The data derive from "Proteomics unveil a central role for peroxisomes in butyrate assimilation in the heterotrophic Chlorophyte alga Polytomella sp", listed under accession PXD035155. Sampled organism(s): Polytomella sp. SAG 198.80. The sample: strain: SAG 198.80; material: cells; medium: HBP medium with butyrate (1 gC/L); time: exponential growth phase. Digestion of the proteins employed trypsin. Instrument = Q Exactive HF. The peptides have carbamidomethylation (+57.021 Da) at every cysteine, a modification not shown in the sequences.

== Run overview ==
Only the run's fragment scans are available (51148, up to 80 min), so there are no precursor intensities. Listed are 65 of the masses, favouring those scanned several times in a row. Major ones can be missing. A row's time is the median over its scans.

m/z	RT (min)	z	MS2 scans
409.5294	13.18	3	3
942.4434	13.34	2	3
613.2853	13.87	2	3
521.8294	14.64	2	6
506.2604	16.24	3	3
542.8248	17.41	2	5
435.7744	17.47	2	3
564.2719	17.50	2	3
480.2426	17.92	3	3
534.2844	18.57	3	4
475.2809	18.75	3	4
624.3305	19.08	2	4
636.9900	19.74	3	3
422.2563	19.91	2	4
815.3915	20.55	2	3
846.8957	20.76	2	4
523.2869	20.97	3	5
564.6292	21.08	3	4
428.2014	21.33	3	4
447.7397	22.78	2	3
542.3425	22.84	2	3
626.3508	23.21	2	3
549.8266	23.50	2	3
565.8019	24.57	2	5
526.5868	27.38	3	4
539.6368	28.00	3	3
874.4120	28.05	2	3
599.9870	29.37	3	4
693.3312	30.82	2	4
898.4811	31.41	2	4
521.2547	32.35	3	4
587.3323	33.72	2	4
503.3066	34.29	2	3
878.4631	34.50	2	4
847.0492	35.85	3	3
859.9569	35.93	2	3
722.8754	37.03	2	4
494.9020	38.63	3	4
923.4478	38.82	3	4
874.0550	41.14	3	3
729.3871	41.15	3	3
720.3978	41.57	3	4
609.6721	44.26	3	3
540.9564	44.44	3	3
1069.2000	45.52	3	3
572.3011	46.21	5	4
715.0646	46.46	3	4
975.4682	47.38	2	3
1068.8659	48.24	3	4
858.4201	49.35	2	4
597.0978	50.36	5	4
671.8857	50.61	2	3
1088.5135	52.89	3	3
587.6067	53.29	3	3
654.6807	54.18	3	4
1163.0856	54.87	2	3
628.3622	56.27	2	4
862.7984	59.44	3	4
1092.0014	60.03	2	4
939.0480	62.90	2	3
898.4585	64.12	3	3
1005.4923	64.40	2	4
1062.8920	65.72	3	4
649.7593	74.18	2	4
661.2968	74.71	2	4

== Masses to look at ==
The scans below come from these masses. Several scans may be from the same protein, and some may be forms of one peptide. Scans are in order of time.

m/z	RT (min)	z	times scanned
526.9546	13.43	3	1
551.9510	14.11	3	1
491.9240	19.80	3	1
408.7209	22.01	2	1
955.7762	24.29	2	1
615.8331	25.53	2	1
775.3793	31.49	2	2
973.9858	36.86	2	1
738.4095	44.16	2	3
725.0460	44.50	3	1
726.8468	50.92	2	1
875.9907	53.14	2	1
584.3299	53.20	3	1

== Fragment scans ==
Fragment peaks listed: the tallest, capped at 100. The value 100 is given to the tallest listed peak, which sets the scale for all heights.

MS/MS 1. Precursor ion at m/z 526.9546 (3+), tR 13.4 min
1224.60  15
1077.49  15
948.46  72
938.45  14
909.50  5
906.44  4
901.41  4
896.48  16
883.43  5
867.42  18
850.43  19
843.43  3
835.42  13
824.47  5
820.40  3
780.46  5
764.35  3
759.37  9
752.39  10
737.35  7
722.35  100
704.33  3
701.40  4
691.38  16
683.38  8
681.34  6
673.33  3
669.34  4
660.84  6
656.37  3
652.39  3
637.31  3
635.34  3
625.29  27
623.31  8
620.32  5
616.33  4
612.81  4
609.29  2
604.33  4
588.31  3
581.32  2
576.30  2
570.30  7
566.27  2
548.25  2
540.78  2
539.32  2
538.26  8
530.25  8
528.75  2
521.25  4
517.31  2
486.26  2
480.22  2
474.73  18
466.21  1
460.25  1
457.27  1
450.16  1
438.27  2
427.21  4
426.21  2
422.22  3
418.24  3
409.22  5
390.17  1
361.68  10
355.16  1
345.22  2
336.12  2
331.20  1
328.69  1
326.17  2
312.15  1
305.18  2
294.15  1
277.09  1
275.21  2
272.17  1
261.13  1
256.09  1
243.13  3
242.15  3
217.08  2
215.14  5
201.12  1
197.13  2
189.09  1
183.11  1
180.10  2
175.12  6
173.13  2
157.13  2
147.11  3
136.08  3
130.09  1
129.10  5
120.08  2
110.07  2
Plausible peptides:
  AAVLGSGNEQLTYKK 0.90
From: Phosphoribosylformylglycinamidine cyclo-ligase (PPAR00522_LOCUS17058, A0A7S0VJZ2, Polytomella parva)
Assignments: 129.10: y1-H2O; 130.09: y1-NH3; 136.08: imm. Y; 147.11: y1; 242.15: b3; 275.21: y2; 438.27: y3; 539.32: y4; 540.78: y9++; 612.81: y11++; 652.39: y5; 660.84: y12-NH3++; 780.46: y6; 909.50: y7; 1224.60: y11
Probable second peptide in the scan: LEIM(ox)EPCSSVKDR (3+), giving 175.12: y1; 243.13: b2; 418.24: y3; 517.31: y4; 691.38: y6; 948.46: y8; 1077.49: y9

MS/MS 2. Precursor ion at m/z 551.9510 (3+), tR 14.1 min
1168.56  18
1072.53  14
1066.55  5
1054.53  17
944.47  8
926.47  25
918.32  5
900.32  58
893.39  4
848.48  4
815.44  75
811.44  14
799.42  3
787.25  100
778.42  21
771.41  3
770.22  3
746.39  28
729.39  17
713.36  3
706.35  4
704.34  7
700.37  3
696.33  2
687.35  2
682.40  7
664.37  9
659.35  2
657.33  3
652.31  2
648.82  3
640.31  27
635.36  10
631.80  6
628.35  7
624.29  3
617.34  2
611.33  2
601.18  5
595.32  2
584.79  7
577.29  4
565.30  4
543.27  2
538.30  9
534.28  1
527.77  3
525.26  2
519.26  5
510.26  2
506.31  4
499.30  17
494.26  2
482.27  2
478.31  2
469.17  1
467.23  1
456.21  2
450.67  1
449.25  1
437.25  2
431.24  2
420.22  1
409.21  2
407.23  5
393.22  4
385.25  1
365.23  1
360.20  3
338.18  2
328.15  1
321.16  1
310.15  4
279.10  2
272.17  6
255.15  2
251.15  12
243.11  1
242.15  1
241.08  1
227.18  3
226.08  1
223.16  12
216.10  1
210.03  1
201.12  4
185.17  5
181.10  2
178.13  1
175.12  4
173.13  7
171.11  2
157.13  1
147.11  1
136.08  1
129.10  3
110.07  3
Plausible peptides:
  GVVHITGGGM(ox)TENIPR 0.90
From: Phosphoribosylformylglycinamidine cyclo-ligase (PPAR00522_LOCUS17058, A0A7S0VJZ2, Polytomella parva)
Assignments: 110.07: imm. H; 129.10: a2; 175.12: y1; 255.15: y2-NH3; 272.17: y2; 365.23: a4; 385.25: y3; 393.22: b4; 467.23: y8++; 478.31: a5; 482.27: y4-NH3; 499.30: y4; 506.31: b5; 611.33: y5-NH3; 628.35: y5; 664.37: b7; 729.39: y6; 778.42: b9; 926.47: y9-CH4SO

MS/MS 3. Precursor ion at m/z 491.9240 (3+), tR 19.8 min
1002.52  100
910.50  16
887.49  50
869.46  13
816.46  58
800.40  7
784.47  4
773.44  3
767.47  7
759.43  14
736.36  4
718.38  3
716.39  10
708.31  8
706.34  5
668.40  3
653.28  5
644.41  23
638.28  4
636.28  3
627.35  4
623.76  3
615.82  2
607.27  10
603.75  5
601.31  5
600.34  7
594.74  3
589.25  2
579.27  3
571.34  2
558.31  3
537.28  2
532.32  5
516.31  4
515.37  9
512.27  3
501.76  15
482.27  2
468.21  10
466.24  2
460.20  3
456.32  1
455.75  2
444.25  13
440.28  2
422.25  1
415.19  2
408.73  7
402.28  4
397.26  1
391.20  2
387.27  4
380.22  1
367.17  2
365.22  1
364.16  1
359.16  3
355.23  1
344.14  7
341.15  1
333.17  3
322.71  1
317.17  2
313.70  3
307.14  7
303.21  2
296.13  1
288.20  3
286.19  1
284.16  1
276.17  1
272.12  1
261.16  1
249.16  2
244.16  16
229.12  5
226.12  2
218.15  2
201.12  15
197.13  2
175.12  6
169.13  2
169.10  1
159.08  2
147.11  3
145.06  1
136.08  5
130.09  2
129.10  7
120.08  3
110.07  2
Plausible peptides:
  SGVDIDAGDELVKR 0.99
From: Phosphoribosylformylglycinamidine cyclo-ligase (PPAR00522_LOCUS17058, A0A7S0VJZ2, Polytomella parva)
Assignments: 145.06: b2; 175.12: y1; 201.12: internal DI-CO; 226.12: b3-H2O; 229.12: internal DI; 272.12: internal GVD; 286.19: y2-NH3; 303.21: y2; 313.70: y5-H2O++; 322.71: y5++; 341.15: b4-H2O; 344.14: internal DID; 359.16: b4; 380.22: y6++; 402.28: y3; 408.73: y7++; 415.19: internal DIDA; 444.25: y8++; 501.76: y9++; 515.37: y4; 558.31: y10++; 615.82: y11++; 644.41: y5; 759.43: y6; 816.46: y7; 887.49: y8; 1002.52: y9

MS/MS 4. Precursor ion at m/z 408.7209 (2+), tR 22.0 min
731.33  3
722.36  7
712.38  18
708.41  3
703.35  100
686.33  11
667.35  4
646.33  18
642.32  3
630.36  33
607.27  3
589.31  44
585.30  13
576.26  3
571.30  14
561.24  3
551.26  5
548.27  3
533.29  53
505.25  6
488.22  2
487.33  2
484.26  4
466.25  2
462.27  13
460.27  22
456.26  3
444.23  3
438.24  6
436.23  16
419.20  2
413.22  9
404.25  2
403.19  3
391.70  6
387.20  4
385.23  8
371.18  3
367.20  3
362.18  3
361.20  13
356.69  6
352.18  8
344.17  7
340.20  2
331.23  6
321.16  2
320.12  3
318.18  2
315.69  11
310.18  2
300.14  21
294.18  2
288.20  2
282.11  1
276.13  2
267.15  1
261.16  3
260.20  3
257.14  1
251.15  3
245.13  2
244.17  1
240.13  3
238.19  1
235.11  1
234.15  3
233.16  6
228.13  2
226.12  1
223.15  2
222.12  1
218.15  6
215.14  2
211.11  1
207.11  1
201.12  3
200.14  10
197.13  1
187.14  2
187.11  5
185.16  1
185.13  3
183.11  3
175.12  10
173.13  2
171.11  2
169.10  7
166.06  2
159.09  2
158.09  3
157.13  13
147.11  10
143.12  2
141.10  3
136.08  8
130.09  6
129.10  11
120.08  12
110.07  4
Plausible peptides:
  IGGERER 0.80
From: Uncharacterized protein (PPAR00522_LOCUS1709, A0A7S0UKJ0, Polytomella parva), if the peptide is right
Assignments: 143.12: a2; 158.09: y1-NH3; 171.11: b2; 175.12: y1; 200.14: a3; 228.13: b3; 257.14: b5++; 352.18: y6++; 460.27: y3; 571.30: y4-H2O; 589.31: y4; 642.32: b6; 646.33: y5; 686.33: y6-NH3; 703.35: y6

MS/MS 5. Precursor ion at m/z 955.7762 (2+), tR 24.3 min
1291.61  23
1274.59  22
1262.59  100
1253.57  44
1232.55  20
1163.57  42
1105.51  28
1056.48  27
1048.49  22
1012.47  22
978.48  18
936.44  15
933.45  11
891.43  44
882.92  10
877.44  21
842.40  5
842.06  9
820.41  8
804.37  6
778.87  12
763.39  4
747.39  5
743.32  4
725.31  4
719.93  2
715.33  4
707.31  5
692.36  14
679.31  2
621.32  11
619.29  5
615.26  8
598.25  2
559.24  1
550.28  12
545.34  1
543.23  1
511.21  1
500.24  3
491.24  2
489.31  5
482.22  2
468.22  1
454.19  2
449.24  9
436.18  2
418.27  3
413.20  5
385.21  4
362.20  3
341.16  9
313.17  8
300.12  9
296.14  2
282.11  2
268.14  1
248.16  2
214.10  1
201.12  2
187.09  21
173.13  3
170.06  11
Plausible peptides: unknown

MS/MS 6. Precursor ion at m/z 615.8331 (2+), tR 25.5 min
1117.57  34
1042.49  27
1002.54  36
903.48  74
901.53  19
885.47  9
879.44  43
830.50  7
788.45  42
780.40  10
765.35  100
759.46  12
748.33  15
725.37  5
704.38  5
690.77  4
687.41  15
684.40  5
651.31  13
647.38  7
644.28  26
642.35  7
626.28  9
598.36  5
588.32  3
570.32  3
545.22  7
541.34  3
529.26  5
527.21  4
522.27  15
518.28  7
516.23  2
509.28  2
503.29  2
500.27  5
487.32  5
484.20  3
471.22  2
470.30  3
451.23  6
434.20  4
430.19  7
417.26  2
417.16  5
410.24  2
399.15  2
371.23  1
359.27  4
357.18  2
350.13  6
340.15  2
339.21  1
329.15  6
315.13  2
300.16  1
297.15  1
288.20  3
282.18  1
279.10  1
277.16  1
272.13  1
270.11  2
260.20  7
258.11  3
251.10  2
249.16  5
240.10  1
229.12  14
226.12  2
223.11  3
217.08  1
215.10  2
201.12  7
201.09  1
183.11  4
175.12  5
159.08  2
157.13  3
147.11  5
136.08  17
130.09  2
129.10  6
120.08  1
Plausible peptides:
  LDVDTAEQVIK 0.99
From: Phosphoribosylformylglycinamidine cyclo-ligase (PPAR00522_LOCUS17058, A0A7S0VJZ2, Polytomella parva)
Assignments: 129.10: y1-H2O; 130.09: y1-NH3; 147.11: y1; 201.12: a2; 229.12: b2; 260.20: y2; 329.15: internal AEQ; 357.18: internal EQV; 359.27: y3; 417.16: internal DTAE; 430.19: internal TAEQ; 470.30: y4-NH3; 487.32: y4; 598.36: y5-H2O; 687.41: y6; 788.45: y7; 885.47: y8-H2O; 903.48: y8; 1002.54: y9; 1117.57: y10

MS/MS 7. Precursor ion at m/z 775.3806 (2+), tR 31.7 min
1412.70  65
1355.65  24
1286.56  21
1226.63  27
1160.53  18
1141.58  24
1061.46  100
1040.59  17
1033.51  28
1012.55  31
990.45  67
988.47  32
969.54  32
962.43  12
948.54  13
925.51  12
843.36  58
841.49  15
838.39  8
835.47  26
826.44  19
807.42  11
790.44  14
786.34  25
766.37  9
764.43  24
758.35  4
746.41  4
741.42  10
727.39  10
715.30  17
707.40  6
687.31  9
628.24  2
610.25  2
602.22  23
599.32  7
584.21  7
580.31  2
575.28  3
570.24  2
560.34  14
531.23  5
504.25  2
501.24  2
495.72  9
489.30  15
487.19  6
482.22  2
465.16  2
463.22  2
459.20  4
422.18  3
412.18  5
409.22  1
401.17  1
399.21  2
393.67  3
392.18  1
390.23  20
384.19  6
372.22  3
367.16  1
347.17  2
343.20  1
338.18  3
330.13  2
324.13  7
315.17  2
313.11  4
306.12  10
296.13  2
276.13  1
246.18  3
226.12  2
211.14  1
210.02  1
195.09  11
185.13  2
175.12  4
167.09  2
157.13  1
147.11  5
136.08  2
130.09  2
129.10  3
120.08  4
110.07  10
Plausible peptides:
  HGEYDLAGFAVGSVK 0.90
From: Phosphoribosylformylglycinamidine cyclo-ligase (PPAR00522_LOCUS17058, A0A7S0VJZ2, Polytomella parva)
Assignments: 110.07: imm. H; 120.08: imm. F; 129.10: y1-H2O; 130.09: y1-NH3; 136.08: imm. Y; 147.11: y1; 157.13: internal LA-CO; 167.09: a2; 185.13: internal LA; 195.09: b2; 246.18: y2; 276.13: internal AGF; 296.13: a3; 306.12: b3-H2O; 315.17: internal AVGS; 324.13: b3; 347.17: internal AGFA; 372.22: y4-H2O; 390.23: y4; 392.18: internal YDL; 393.67: b7++; 422.18: b8++; 463.22: internal YDLA; 465.16: internal GEYD; 487.19: b4; 489.30: y5; 495.72: b9++; 531.23: b10++; 560.34: y6; 584.21: b5-H2O; 602.22: b5; 687.31: a6; 707.40: y7; 715.30: b6; 746.41: y8-H2O; 764.43: y8; 766.37: precursor-H2O++; 786.34: b7; 835.47: y9; 843.36: b8; 948.54: y10; 1061.46: b10; 1160.53: b11; 1226.63: y12; 1286.56: b13-H2O; 1412.70: y14

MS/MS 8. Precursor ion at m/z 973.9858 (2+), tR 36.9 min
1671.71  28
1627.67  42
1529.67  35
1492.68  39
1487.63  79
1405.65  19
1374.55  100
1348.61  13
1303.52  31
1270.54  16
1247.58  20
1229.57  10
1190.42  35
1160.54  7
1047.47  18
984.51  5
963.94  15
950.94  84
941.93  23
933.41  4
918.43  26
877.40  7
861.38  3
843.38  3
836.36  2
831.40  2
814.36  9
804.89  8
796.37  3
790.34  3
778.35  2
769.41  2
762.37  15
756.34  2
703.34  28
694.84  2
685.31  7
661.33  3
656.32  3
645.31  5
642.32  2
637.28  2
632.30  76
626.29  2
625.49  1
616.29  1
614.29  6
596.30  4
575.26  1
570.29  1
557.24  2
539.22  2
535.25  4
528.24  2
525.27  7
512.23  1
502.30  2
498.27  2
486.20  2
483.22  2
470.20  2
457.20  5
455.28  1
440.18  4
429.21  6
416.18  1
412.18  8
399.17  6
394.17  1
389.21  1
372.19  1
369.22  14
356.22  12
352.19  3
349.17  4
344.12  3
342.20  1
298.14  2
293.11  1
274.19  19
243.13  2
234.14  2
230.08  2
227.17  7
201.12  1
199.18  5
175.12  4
Plausible peptides:
  ILEVSGTSLESQAPWDSK 0.99
From: Phosphoribosylformylglycinamidine cyclo-ligase (PPAR00522_LOCUS17058, A0A7S0VJZ2, Polytomella parva)
Assignments: 199.18: a2; 227.17: b2; 234.14: y2; 342.20: internal LEV; 349.17: y3; 356.22: b3; 399.17: internal PWD; 416.18: internal ESQA; 455.28: b4; 470.20: internal APWD; 486.20: internal PWDS; 535.25: y4; 614.29: y5-H2O; 632.30: y5; 703.34: y6; 769.41: b8-H2O; 796.37: y15++; 814.36: y7-NH3; 831.40: y7; 918.43: y8; 1047.47: y9; 1160.54: y10; 1229.57: y11-H2O; 1247.58: y11; 1348.61: y12; 1405.65: y13; 1492.68: y14

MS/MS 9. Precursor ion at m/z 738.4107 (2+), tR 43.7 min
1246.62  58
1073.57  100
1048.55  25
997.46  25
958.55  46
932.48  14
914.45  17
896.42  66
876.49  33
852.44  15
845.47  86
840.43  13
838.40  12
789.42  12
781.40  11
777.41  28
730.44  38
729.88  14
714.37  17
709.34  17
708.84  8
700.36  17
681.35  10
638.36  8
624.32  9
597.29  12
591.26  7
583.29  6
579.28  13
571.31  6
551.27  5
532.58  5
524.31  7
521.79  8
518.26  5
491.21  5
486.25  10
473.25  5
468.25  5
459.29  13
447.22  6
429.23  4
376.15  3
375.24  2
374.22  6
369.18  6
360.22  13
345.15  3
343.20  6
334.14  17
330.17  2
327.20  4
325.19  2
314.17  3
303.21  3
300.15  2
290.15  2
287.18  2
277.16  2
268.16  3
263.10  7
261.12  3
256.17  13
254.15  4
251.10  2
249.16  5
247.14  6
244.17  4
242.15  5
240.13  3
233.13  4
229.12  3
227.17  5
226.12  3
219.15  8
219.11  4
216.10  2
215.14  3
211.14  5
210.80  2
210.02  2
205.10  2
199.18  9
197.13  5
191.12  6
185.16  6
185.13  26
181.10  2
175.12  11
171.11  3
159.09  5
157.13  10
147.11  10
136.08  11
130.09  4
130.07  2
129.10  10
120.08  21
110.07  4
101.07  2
Plausible peptides:
  IAAFDLDGTLVNVK 0.99
From: Crossover junction endonuclease MUS81-like HHH domain-containing protein (PPAR00522_LOCUS4057, A0A7S0UTQ6, Polytomella parva)
Assignments: 120.08: imm. F; 129.10: y1-H2O; 130.09: y1-NH3; 147.11: y1; 157.13: a2; 185.13: b2; 256.17: b3; 290.15: internal AAF; 327.20: internal LVN; 334.14: internal AFD; 343.20: y3-NH3; 360.22: y3; 447.22: internal AFDL; 459.29: y4; 491.21: internal FDLD; 518.26: b5; 729.88: precursor-NH3++; 730.44: y7; 845.47: y8; 958.55: y9; 1073.57: y10

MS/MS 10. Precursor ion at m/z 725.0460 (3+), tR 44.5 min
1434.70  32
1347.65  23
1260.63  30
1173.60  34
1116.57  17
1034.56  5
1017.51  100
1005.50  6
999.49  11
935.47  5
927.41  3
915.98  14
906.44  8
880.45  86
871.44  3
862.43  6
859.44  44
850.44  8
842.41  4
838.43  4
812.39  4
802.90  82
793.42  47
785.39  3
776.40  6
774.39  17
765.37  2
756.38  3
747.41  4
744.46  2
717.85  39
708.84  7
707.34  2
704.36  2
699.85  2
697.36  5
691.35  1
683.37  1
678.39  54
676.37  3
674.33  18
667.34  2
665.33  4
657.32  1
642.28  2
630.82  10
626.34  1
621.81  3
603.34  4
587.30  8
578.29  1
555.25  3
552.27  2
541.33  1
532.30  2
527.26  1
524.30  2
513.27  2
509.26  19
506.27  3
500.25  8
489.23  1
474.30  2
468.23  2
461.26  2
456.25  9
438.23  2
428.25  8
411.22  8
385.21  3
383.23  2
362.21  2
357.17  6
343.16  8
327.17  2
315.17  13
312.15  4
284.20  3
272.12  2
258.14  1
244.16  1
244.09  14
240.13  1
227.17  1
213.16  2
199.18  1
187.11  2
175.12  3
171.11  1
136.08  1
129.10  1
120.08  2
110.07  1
Plausible peptides:
  AGDVLLGLSSSGVHSN(deam)GFSLVR 0.99
From: Phosphoribosylformylglycinamidine cyclo-ligase (PPAR00522_LOCUS17058, A0A7S0VJZ2, Polytomella parva)
Assignments: 110.07: imm. H; 120.08: imm. F; 171.11: internal LG; 175.12: y1; 199.18: internal LL-CO; 213.16: internal VL; 227.17: internal LL; 240.13: internal GLS-H2O; 244.09: b3; 258.14: internal GLS; 272.12: internal GDV; 284.20: internal LLG; 315.17: a4; 343.16: b4; 385.21: internal GDVL; 428.25: a5; 438.23: b5-H2O; 456.25: b5; 474.30: y4; 500.25: y9-H2O++; 509.26: y9++; 587.30: y11++; 621.81: y12-H2O++; 626.34: b7; 630.82: y12++; 665.33: y13-H2O++; 674.33: y13++; 678.39: y6; 708.84: y14-H2O++; 717.85: y14++; 774.39: y15++; 793.42: y7; 802.90: y16++; 850.44: y17-H2O++; 859.44: y17++; 862.43: y8-H2O; 880.45: y8; 915.98: y18++; 999.49: y9-H2O; 1017.51: y9; 1116.57: y10; 1173.60: y11; 1260.63: y12; 1347.65: y13; 1434.70: y14

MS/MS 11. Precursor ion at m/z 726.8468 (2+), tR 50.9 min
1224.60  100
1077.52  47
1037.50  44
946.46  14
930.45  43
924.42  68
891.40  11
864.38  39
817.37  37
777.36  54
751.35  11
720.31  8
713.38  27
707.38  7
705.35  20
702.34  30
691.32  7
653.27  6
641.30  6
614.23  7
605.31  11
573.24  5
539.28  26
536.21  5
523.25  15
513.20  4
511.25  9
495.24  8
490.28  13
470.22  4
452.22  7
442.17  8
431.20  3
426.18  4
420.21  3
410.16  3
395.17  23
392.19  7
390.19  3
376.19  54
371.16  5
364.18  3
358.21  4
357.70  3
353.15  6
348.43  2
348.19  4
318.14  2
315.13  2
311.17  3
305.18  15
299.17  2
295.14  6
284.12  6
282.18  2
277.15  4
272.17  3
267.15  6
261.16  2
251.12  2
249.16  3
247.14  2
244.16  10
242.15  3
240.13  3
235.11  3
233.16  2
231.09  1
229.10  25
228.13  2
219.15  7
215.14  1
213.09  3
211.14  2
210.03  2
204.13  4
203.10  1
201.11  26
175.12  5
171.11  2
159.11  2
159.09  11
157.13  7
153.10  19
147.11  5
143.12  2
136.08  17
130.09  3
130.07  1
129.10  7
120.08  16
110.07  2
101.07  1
Plausible peptides:
  PMFFLDYYATGK 0.99
From: Phosphoribosylformylglycinamidine cyclo-ligase (PPAR00522_LOCUS17058, A0A7S0VJZ2, Polytomella parva)
Assignments: 120.08: imm. F; 129.10: y1-H2O; 130.09: y1-NH3; 136.08: imm. Y; 147.11: y1; 201.11: a2; 204.13: y2; 229.10: b2; 305.18: y3; 358.21: y4-H2O; 513.20: internal DYYA; 539.28: y5; 702.34: y6; 751.35: b6; 817.37: y7; 930.45: y8; 1077.52: y9; 1224.60: y10

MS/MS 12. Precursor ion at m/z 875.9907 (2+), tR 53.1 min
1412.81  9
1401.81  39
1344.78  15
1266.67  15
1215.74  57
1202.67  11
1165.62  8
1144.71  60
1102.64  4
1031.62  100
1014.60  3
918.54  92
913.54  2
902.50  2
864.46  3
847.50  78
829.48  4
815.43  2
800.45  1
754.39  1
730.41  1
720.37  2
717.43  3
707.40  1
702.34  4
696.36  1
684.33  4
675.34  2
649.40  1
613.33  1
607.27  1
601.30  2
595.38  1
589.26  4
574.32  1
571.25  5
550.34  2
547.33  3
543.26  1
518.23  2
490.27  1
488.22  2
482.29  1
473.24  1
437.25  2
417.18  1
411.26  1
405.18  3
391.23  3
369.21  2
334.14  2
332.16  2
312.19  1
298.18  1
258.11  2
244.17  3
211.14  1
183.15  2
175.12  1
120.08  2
Plausible peptides:
  TTFGEALLAPTVIYVR 0.99
From: Phosphoribosylformylglycinamidine cyclo-ligase (PPAR00522_LOCUS17058, A0A7S0VJZ2, Polytomella parva)
Assignments: 120.08: imm. F; 175.12: y1; 258.11: internal GEA; 332.16: b3-H2O; 334.14: internal FGE; 405.18: internal FGEA; 411.26: internal PTVI; 437.25: y3; 518.23: b5-H2O; 550.34: y4; 589.26: b6-H2O; 607.27: b6; 649.40: y5; 702.34: b7-H2O; 815.43: b8-H2O; 829.48: y7-H2O; 847.50: y7; 918.54: y8; 1014.60: y9-NH3; 1031.62: y9; 1144.71: y10; 1215.74: y11; 1344.78: y12; 1401.81: y13
Probable second peptide in the scan: TGIPLTSTLM(ox)GIGVFPK (2+), giving 244.17: y2; 369.21: b4; 391.23: y3; 482.29: b5; 547.33: y5; 717.43: y7; 864.46: y8; 1266.67: y12

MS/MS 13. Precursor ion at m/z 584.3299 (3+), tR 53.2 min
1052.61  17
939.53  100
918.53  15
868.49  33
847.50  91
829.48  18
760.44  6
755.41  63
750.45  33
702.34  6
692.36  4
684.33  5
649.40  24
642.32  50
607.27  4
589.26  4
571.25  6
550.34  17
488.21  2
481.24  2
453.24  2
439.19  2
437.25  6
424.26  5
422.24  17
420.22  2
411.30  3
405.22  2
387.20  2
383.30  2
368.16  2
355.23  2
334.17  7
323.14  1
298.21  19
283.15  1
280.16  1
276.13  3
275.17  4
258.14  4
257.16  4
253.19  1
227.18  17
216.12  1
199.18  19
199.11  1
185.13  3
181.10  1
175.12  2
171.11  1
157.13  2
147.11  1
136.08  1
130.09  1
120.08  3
The same neutral mass as scan 12, at another charge and at about the same time. Recurring here: that scan's b6, y1, y3, y4, y5, y7 and y8.
Plausible peptides:
  TTFGEALLAPTVIYVR 0.99
From: Phosphoribosylformylglycinamidine cyclo-ligase (PPAR00522_LOCUS17058, A0A7S0VJZ2, Polytomella parva)
Assignments: 120.08: imm. F; 136.08: imm. Y; 175.12: y1; 257.16: y2-NH3; 298.21: internal ALL; 420.22: y3-NH3; 424.26: y7++; 437.25: y3; 550.34: y4; 589.26: b6-H2O; 607.27: b6; 649.40: y5; 702.34: b7-H2O; 750.45: y6; 829.48: y7-H2O; 847.50: y7; 918.53: y8

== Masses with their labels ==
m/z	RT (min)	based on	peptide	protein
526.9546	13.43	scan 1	AAVLGSGNEQLTYKK	Phosphoribosylformylglycinamidine cyclo-ligase (A0A7S0VJZ2)
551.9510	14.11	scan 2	GVVHITGGGM(ox)TENIPR	Phosphoribosylformylglycinamidine cyclo-ligase (A0A7S0VJZ2)
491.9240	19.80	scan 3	SGVDIDAGDELVKR	Phosphoribosylformylglycinamidine cyclo-ligase (A0A7S0VJZ2)
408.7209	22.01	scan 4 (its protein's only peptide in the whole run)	IGGERER (uncertain)	Uncharacterized protein (A0A7S0UKJ0), if the peptide is right (rests on one peptide)
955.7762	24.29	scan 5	unknown	-
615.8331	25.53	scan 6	LDVDTAEQVIK	Phosphoribosylformylglycinamidine cyclo-ligase (A0A7S0VJZ2)
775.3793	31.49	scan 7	HGEYDLAGFAVGSVK	Phosphoribosylformylglycinamidine cyclo-ligase (A0A7S0VJZ2)
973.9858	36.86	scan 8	ILEVSGTSLESQAPWDSK	Phosphoribosylformylglycinamidine cyclo-ligase (A0A7S0VJZ2)
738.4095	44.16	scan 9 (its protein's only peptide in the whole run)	IAAFDLDGTLVNVK	Crossover junction endonuclease MUS81-like HHH domain-containing protein (A0A7S0UTQ6) (rests on one peptide)
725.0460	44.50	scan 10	AGDVLLGLSSSGVHSN(deam)GFSLVR	Phosphoribosylformylglycinamidine cyclo-ligase (A0A7S0VJZ2)
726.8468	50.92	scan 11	PMFFLDYYATGK	Phosphoribosylformylglycinamidine cyclo-ligase (A0A7S0VJZ2)
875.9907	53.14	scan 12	TTFGEALLAPTVIYVR	Phosphoribosylformylglycinamidine cyclo-ligase (A0A7S0VJZ2)
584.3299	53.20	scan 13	TTFGEALLAPTVIYVR	Phosphoribosylformylglycinamidine cyclo-ligase (A0A7S0VJZ2)

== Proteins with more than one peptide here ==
- Scans 1, 2, 3, 6, 7, 8, 10, 11, 12 and 13: 9 peptides of Phosphoribosylformylglycinamidine cyclo-ligase (PPAR00522_LOCUS17058, A0A7S0VJZ2, Polytomella parva). These scans cover residues 31-59, 123-145, 172-186, 199-220, 222-255 and 268-283 of its 362 residues.